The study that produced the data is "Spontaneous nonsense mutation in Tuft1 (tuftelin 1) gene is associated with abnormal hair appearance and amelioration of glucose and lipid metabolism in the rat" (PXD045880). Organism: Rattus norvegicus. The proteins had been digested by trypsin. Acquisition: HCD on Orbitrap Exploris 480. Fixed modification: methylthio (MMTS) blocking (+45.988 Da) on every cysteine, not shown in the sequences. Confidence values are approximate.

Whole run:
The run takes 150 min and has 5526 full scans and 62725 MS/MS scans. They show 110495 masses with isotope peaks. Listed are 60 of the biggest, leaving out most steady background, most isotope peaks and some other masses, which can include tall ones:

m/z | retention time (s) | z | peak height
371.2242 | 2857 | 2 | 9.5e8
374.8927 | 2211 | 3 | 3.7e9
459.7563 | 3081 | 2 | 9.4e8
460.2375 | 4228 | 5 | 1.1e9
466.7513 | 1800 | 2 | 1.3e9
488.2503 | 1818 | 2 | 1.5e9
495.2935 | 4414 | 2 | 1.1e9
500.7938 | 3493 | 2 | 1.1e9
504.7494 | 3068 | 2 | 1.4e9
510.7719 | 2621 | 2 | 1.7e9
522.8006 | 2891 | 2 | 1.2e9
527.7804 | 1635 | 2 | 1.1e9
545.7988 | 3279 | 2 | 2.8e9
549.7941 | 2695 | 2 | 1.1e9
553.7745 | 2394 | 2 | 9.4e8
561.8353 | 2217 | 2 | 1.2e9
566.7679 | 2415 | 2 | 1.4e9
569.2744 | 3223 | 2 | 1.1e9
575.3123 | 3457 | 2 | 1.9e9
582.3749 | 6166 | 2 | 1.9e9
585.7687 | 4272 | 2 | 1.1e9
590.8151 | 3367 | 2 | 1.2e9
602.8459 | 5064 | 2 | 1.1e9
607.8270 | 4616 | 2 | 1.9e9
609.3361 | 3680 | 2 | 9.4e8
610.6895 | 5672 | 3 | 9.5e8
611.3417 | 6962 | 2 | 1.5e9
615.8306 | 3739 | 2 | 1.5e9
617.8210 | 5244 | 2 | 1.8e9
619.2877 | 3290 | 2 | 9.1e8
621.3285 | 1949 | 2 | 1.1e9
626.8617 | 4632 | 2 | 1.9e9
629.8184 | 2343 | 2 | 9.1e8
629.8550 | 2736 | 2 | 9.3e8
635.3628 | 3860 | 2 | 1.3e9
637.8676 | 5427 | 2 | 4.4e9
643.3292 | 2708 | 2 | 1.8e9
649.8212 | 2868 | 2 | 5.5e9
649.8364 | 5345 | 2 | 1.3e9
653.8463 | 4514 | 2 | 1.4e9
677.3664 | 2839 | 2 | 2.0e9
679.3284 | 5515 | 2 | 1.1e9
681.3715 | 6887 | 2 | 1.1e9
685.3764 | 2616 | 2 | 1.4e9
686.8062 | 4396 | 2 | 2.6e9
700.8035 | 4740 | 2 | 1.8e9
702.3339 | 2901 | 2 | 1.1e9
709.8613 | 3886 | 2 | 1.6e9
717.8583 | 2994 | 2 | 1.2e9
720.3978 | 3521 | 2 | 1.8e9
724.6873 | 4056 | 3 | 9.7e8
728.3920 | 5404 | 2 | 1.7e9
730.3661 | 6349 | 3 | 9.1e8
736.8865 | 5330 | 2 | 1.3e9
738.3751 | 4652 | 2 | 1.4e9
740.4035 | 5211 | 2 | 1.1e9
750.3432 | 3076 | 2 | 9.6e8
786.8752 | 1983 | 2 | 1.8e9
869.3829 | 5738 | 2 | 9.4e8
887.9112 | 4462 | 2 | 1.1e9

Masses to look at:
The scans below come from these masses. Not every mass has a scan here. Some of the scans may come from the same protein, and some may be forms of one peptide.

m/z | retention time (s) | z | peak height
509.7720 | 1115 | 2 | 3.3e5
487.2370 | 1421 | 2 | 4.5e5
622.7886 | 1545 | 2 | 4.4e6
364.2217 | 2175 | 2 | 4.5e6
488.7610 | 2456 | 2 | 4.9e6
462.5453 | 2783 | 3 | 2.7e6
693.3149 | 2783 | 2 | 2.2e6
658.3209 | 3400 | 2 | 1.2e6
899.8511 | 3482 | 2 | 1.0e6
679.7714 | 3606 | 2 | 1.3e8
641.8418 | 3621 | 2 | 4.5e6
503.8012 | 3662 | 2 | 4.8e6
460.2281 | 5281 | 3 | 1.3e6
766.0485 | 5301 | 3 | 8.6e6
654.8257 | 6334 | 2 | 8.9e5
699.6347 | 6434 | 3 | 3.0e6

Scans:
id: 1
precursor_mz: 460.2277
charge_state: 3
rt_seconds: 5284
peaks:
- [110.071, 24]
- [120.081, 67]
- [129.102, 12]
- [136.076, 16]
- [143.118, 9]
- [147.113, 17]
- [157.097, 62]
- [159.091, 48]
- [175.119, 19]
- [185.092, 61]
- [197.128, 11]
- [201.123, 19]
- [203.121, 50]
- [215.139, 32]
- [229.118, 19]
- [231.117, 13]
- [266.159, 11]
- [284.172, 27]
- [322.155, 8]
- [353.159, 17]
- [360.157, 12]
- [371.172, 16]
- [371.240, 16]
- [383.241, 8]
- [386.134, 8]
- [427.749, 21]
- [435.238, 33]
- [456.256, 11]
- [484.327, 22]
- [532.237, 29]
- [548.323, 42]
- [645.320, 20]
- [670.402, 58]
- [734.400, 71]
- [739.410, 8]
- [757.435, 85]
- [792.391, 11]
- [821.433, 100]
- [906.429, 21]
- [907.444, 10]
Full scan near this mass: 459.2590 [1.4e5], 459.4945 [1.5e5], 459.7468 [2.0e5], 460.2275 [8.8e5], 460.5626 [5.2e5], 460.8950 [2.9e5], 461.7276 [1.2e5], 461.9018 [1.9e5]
Candidate: MVEINFLCVHK
Match probability: 99%
Other candidates: none
Source protein: Glycylpeptide N-tetradecanoyltransferase 1 (Nmt1, Q8K1Q0)
Fragment matches:
m/z 147.113: y(1)
m/z 284.172: y(2)
m/z 383.241: y(3)
m/z 532.237: y(4)
m/z 645.320: y(5)
m/z 792.391: y(6)
m/z 906.429: y(7)
m/z 231.117: b(2)
m/z 360.157: b(3)
m/z 129.102: y(1)-H2O
m/z 266.159: y(2)-H2O
m/z 203.121: a(2)
m/z 386.134: internal-CVH
m/z 110.071: Imm-H
m/z 120.081: Imm-F

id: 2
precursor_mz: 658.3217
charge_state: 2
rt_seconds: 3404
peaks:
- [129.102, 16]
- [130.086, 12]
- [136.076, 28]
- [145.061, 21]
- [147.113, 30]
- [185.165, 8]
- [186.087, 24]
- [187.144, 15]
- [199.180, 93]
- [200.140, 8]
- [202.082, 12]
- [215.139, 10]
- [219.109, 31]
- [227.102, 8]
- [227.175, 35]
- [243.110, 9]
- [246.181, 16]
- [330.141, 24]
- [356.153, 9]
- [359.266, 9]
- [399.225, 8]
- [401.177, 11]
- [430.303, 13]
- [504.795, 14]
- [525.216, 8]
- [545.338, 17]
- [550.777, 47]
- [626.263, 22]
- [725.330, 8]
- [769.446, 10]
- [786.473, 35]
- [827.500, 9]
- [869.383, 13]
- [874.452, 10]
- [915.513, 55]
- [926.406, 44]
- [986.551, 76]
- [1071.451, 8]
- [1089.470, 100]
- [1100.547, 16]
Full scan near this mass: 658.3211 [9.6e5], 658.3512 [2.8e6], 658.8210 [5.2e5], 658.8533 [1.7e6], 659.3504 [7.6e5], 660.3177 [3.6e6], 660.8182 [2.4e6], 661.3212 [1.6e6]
Candidate: IIYGGSVTGATCK
Match probability: 99%
Other candidates: none
Source protein: Triosephosphate isomerase (Tpi1, P48500)
Fragment matches:
m/z 147.113: y(1)
m/z 525.216: y(5)
m/z 626.263: y(6)
m/z 725.330: y(7)
m/z 869.383: y(9)
m/z 926.406: y(10)
m/z 1089.470: y(11)
m/z 227.175: b(2)
m/z 129.102: y(1)-H2O
m/z 130.086: y(1)-NH3
m/z 1071.451: y(11)-H2O
m/z 199.180: a(2)
m/z 145.061: internal-GS
m/z 202.082: internal-GGS
m/z 136.076: Imm-Y

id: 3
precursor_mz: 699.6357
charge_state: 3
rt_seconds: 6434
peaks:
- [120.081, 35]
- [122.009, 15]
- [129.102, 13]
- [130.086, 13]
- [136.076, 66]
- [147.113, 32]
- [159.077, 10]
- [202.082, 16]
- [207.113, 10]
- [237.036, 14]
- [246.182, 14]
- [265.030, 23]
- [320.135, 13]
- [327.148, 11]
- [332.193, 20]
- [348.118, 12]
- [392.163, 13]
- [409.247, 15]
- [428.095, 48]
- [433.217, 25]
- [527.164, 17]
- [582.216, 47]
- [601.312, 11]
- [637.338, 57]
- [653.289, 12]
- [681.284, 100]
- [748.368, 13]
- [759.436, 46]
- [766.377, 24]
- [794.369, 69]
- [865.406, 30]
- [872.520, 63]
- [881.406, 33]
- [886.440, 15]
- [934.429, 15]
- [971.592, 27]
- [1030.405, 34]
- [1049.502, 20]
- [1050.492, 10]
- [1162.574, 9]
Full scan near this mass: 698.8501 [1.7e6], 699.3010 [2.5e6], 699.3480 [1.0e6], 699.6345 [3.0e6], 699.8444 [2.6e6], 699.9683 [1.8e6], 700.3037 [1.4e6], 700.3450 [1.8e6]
Candidate: [-17.0265]-QAHLCVLASDCDEPMYVK
Match probability: 90%
Other candidates: none
Source protein: Small ribosomal subunit protein eS12 (Rps12, P63324) (or a close relative)
Fragment matches:
m/z 147.113: y(1)
m/z 246.182: y(2)
m/z 409.247: y(3)
m/z 637.338: y(5)
m/z 766.377: y(6)
m/z 881.406: y(7)
m/z 1030.405: y(8)
m/z 320.135: b(3)
m/z 433.217: b(4)
m/z 582.216: b(5)
m/z 681.284: b(6)
m/z 794.369: b(7)
m/z 865.406: b(8)
m/z 129.102: y(1)-H2O
m/z 130.086: y(1)-NH3
m/z 748.368: y(6)-H2O
m/z 934.429: b(9)-H2O
m/z 653.289: a(6)
m/z 159.077: internal-AS
m/z 392.163: internal-PMY
m/z 136.076: Imm-Y
Probably mixed in: DCYVLSQLVGQK [z=2] - b(2) 265.030, y(3) 332.193, b(3) 428.095, b(4) 527.164, y(7) 759.436, y(8) 872.520, y(9) 971.592

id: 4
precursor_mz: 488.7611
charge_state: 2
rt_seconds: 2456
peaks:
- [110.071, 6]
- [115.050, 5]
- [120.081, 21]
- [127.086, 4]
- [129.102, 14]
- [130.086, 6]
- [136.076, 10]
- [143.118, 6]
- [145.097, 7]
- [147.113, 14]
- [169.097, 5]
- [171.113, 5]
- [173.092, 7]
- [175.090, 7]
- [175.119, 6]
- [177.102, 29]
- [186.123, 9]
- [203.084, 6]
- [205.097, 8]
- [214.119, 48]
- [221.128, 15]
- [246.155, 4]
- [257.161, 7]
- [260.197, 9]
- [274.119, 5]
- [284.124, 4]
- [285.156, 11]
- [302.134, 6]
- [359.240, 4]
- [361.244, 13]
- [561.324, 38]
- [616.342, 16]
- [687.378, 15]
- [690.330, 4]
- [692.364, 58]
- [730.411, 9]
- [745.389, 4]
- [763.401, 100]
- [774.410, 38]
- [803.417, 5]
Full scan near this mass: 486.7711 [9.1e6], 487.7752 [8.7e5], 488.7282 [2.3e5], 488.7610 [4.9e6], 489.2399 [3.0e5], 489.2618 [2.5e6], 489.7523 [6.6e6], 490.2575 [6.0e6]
Candidate: GGVAMAETLK
Match probability: 99%
Other candidates: none
Source protein: Ran GTPase-activating protein 1 (Rangap1, A0A0G2K5R3)
Fragment matches:
m/z 147.113: y(1)
m/z 260.197: y(2)
m/z 361.244: y(3)
m/z 561.324: y(5)
m/z 692.364: y(6)
m/z 763.401: y(7)
m/z 115.050: b(2)
m/z 214.119: b(3)
m/z 285.156: b(4)
m/z 129.102: y(1)-H2O
m/z 130.086: y(1)-NH3
m/z 745.389: y(7)-H2O
m/z 186.123: a(3)
m/z 257.161: a(4)
m/z 143.118: internal-VA-CO
m/z 171.113: internal-VA
m/z 175.090: internal-AM-CO
m/z 203.084: internal-AM
m/z 284.124: internal-AET-H2O
m/z 302.134: internal-AET

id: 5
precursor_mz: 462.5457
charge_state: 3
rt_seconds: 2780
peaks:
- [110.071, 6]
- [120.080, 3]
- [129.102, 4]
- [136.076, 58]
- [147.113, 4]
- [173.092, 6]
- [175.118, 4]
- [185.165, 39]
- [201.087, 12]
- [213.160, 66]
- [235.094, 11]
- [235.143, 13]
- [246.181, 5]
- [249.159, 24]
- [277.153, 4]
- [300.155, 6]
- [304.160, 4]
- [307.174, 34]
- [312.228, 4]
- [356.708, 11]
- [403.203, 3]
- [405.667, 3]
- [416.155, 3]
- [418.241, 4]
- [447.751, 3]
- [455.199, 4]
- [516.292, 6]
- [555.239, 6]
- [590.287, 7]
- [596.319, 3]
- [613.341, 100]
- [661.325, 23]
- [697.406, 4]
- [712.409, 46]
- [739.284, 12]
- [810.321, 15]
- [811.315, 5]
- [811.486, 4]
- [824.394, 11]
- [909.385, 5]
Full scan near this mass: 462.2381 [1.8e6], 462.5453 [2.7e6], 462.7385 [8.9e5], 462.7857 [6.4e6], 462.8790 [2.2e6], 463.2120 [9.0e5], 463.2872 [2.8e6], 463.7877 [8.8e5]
Candidate: YLAEVACGDDRK
Match probability: 99%
Other candidates: none
Source protein: 14-3-3 protein theta (Ywhaq, P68255)
Fragment matches:
m/z 147.113: y(1)
m/z 418.241: y(3)
m/z 590.287: y(5)
m/z 739.284: y(6)
m/z 810.321: y(7)
m/z 405.667: y(7)++
m/z 909.385: y(8)
m/z 455.199: y(8)++
m/z 555.239: y(10)++
m/z 277.153: b(2)
m/z 129.102: y(1)-H2O
m/z 249.159: a(2)
m/z 300.155: internal-AEV
m/z 136.076: Imm-Y

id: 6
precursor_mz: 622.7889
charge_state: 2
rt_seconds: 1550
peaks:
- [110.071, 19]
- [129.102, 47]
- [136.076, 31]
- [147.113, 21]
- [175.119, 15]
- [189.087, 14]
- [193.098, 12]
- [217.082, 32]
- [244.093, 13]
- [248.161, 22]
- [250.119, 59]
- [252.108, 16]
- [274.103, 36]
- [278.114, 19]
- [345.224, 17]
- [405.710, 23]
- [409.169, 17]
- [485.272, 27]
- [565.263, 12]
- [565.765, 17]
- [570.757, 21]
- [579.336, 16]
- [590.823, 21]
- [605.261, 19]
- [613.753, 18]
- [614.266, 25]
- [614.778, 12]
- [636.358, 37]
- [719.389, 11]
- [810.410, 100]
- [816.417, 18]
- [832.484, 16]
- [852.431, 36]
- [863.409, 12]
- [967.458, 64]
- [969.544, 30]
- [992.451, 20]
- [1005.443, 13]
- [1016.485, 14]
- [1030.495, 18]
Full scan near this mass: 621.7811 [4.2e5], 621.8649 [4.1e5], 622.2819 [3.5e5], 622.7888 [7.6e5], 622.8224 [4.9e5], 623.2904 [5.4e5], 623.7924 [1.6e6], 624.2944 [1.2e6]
Candidate: NYDSEGPHGLR
Match probability: 99%
Other candidates: none
Source protein: Gamma-glutamylaminecyclotransferase (Ggact, Q4KM86)
Fragment matches:
m/z 175.119: y(1)
m/z 345.224: y(3)
m/z 579.336: y(5)
m/z 636.358: y(6)
m/z 852.431: y(8)
m/z 967.458: y(9)
m/z 565.765: y(10)++
m/z 278.114: b(2)
m/z 250.119: a(2)
m/z 274.103: internal-SEG
m/z 110.071: Imm-H
m/z 136.076: Imm-Y

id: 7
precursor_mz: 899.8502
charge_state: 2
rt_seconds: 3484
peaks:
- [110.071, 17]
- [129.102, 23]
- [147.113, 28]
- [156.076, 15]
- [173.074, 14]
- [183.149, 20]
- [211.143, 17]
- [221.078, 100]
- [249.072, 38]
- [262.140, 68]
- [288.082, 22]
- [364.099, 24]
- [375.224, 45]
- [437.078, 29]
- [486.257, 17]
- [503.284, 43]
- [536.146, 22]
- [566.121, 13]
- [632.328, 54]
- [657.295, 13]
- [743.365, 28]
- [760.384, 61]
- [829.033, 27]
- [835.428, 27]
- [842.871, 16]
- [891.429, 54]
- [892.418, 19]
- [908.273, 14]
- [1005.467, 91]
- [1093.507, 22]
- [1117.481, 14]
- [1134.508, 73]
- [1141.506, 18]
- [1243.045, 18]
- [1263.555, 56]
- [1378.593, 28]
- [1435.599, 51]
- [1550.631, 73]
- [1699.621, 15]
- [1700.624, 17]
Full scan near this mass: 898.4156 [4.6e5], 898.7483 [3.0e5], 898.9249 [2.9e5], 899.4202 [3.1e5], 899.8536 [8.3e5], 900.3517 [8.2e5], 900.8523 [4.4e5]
Candidate: VCDGDEENMQEQLDK
Match probability: 99%
Other candidates: none
Source protein: Spectrin alpha chain, erythrocytic 1 (Spta1, D4A678)
Fragment matches:
m/z 147.113: y(1)
m/z 262.140: y(2)
m/z 375.224: y(3)
m/z 503.284: y(4)
m/z 632.328: y(5)
m/z 760.384: y(6)
m/z 891.429: y(7)
m/z 1005.467: y(8)
m/z 1134.508: y(9)
m/z 1263.555: y(10)
m/z 1378.593: y(11)
m/z 1435.599: y(12)
m/z 1550.631: y(13)
m/z 1699.621: y(14)
m/z 249.072: b(2)
m/z 364.099: b(3)
m/z 536.146: b(5)
m/z 908.273: b(8)
m/z 129.102: y(1)-H2O
m/z 486.257: y(4)-NH3
m/z 743.365: y(6)-NH3
m/z 1117.481: y(9)-NH3
m/z 221.078: a(2)
m/z 288.082: internal-DGD
m/z 437.078: internal-CDGD
m/z 1700.624: y(14) iso1

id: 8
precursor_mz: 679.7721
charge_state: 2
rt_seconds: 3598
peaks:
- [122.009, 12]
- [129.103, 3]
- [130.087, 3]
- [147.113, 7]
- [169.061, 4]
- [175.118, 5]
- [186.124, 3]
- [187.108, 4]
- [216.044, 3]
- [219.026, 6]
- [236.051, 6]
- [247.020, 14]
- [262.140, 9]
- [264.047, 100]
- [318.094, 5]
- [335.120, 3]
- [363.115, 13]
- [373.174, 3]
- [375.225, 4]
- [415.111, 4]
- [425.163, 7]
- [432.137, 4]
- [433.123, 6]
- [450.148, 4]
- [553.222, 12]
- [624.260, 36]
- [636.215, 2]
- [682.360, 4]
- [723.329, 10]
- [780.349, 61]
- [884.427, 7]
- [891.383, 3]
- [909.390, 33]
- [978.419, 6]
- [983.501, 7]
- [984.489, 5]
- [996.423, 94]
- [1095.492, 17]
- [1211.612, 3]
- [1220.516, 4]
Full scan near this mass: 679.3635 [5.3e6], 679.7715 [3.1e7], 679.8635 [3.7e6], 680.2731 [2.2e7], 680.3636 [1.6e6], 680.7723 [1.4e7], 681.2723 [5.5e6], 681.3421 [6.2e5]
Candidate: CNVSEGVAQCTR
Match probability: 99%
Other candidates: none
Source protein: Triosephosphate isomerase (Tpi1, P48500)
Fragment matches:
m/z 175.118: y(1)
m/z 425.163: y(3)
m/z 553.222: y(4)
m/z 624.260: y(5)
m/z 723.329: y(6)
m/z 780.349: y(7)
m/z 909.390: y(8)
m/z 996.423: y(9)
m/z 1095.492: y(10)
m/z 264.047: b(2)
m/z 363.115: b(3)
m/z 450.148: b(4)
m/z 636.215: b(6)
m/z 891.383: y(8)-H2O
m/z 978.419: y(9)-H2O
m/z 247.020: b(2)-NH3
m/z 432.137: b(4)-H2O
m/z 433.123: b(4)-NH3
m/z 122.009: a(1)
m/z 236.051: a(2)
m/z 335.120: a(3)
m/z 187.108: internal-VS
m/z 373.174: internal-VSEG

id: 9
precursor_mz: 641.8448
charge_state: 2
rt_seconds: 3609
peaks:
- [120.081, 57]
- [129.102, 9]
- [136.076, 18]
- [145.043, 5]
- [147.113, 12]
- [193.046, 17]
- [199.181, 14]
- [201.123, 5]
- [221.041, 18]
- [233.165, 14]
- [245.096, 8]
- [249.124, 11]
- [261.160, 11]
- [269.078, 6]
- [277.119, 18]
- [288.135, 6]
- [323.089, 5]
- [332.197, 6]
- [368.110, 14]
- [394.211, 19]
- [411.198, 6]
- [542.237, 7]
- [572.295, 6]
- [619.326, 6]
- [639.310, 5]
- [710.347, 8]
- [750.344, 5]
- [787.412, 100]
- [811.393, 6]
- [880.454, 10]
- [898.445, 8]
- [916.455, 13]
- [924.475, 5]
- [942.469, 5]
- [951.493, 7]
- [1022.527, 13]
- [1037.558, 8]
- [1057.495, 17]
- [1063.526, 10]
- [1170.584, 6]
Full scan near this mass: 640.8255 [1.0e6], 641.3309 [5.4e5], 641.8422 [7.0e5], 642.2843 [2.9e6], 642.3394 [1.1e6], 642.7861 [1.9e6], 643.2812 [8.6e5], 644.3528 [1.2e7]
Candidate: IFAAGLASGANYK
Match probability: 99%
Other candidates: none
Source protein: Ras-interacting protein 1 (Rasip1, A0A8L2QHS0)
Fragment matches:
m/z 147.113: y(1)
m/z 639.310: y(6)
m/z 710.347: y(7)
m/z 880.454: y(9)
m/z 951.493: y(10)
m/z 1022.527: y(11)
m/z 261.160: b(2)
m/z 332.197: b(3)
m/z 129.102: y(1)-H2O
m/z 233.165: a(2)
m/z 120.081: Imm-F
m/z 136.076: Imm-Y

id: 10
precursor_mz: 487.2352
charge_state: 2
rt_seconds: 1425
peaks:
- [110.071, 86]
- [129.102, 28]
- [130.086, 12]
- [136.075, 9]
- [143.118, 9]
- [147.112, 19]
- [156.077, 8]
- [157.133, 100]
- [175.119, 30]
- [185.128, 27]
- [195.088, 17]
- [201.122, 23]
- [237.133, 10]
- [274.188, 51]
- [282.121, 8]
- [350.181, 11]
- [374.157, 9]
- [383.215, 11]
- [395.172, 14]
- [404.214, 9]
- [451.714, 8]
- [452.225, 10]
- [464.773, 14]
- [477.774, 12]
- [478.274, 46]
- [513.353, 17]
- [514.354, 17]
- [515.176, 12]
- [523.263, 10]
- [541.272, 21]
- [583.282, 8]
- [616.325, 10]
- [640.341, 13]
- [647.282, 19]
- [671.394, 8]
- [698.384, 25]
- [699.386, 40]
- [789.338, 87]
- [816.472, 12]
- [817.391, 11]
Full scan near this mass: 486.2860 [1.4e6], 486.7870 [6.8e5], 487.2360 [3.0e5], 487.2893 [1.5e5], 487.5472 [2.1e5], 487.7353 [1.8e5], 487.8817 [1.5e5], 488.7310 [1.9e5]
Candidate: AICVHEGAK
Match probability: 99%
Other candidates: none
Source protein: Aspartate--tRNA ligase, mitochondrial (Dars2, Q3KRD0)
Fragment matches:
m/z 147.112: y(1)
m/z 404.214: y(4)
m/z 541.272: y(5)
m/z 640.341: y(6)
m/z 789.338: y(7)
m/z 395.172: y(7)++
m/z 451.714: y(8)++
m/z 185.128: b(2)
m/z 129.102: y(1)-H2O
m/z 130.086: y(1)-NH3
m/z 201.122: y(2)-NH3
m/z 523.263: y(5)-H2O
m/z 157.133: a(2)
m/z 237.133: internal-VH
m/z 515.176: internal-CVHE
m/z 110.071: Imm-H

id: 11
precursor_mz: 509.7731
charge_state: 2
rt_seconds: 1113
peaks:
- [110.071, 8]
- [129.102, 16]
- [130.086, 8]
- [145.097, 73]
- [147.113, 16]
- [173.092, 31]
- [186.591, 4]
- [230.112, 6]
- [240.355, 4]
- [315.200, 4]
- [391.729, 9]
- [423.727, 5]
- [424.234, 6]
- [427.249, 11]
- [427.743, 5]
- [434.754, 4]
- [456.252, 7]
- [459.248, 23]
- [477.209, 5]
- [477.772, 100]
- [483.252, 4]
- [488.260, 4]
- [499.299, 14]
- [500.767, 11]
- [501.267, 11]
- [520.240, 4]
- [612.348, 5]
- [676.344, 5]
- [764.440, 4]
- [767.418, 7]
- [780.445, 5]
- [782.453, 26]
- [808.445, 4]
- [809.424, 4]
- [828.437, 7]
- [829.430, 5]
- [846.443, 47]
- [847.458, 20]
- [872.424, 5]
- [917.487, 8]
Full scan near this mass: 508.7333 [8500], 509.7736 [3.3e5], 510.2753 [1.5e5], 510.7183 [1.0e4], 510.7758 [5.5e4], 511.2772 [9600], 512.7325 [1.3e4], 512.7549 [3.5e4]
Candidate: TAGLRPM[+15.9949]EK
Match probability: 99%
Other candidates: none
Source protein: Glycylpeptide N-tetradecanoyltransferase 1 (Nmt1, Q8K1Q0)
Fragment matches:
m/z 147.113: y(1)
m/z 520.240: y(4)
m/z 676.344: y(5)
m/z 846.443: y(7)
m/z 423.727: y(7)++
m/z 917.487: y(8)
m/z 459.248: y(8)++
m/z 173.092: b(2)
m/z 230.112: b(3)
m/z 499.299: b(5)
m/z 872.424: b(8)
m/z 129.102: y(1)-H2O
m/z 130.086: y(1)-NH3
m/z 612.348: y(5)-CH4SO
m/z 782.453: y(7)-CH4SO
m/z 828.437: y(7)-H2O
m/z 829.430: y(7)-NH3
m/z 391.729: y(7)-CH4SO++
m/z 427.249: y(8)-CH4SO++
m/z 145.097: a(2)
m/z 477.772: p-CH4SO++
m/z 500.767: p-H2O++
m/z 501.267: p-H2O++ iso1

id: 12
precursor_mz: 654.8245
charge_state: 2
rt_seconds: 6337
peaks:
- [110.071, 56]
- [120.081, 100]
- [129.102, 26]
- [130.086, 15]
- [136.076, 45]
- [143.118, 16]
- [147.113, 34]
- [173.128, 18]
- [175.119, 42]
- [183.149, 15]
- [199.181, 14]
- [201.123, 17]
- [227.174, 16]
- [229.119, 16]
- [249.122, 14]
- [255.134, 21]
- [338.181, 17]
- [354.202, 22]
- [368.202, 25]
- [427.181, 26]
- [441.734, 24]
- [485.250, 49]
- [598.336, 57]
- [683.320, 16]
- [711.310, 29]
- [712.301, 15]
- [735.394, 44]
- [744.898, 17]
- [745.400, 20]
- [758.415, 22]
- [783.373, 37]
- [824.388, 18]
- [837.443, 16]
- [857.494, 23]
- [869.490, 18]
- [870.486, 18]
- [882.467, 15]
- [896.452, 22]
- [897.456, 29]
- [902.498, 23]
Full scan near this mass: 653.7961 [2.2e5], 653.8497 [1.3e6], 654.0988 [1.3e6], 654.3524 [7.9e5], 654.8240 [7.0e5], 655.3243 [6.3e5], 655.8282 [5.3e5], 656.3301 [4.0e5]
Candidate: [-17.0265]-QSLDFHLFYR
Match probability: 99%
Other candidates: none
Source protein: Spectrin alpha chain, erythrocytic 1 (Spta1, D4A678)
Fragment matches:
m/z 175.119: y(1)
m/z 338.181: y(2)
m/z 485.250: y(3)
m/z 598.336: y(4)
m/z 735.394: y(5)
m/z 368.202: y(5)++
m/z 882.467: y(6)
m/z 441.734: y(6)++
m/z 427.181: b(4)
m/z 711.310: b(6)
m/z 824.388: b(7)
m/z 173.128: internal-SL-CO
m/z 201.123: internal-SL
m/z 229.119: internal-LD
m/z 110.071: Imm-H
m/z 120.081: Imm-F
m/z 136.076: Imm-Y

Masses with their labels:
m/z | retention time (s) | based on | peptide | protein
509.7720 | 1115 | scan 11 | TAGLRPM[+15.9949]EK | Nmt1
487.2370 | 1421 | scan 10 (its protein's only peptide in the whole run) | AICVHEGAK | Dars2 (rests on one peptide)
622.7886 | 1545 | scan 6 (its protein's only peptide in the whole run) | NYDSEGPHGLR | Ggact (rests on one peptide)
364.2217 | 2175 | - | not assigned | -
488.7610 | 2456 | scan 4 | GGVAMAETLK | Rangap1
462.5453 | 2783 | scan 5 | YLAEVACGDDRK | Ywhaq
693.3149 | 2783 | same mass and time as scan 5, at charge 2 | YLAEVACGDDRK | Ywhaq
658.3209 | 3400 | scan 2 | IIYGGSVTGATCK | Tpi1
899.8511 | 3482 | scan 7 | VCDGDEENMQEQLDK | Spta1
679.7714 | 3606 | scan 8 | CNVSEGVAQCTR | Tpi1
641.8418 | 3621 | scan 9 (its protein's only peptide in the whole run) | IFAAGLASGANYK | Rasip1 (rests on one peptide)
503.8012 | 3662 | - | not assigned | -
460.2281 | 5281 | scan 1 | MVEINFLCVHK | Nmt1
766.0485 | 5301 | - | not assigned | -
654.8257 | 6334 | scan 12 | [-17.0265]-QSLDFHLFYR | Spta1
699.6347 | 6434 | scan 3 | [-17.0265]-QAHLCVLASDCDEPMYVK | Rps12 (or a close relative)

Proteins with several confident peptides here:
- Scans 1 and 11: 2 peptides of Glycylpeptide N-tetradecanoyltransferase 1 (Nmt1, Q8K1Q0). These scans cover residues 242-252 and 335-343 of its 496 residues.
- Scans 2 and 8: 2 peptides of Triosephosphate isomerase (Tpi1, P48500). These scans cover residues 195-219 of its 249 residues.
- Scans 7 and 12: 2 peptides of Spectrin alpha chain, erythrocytic 1 (Spta1, D4A678). These scans cover residues 472-481 and 1568-1582 of its 2415 residues.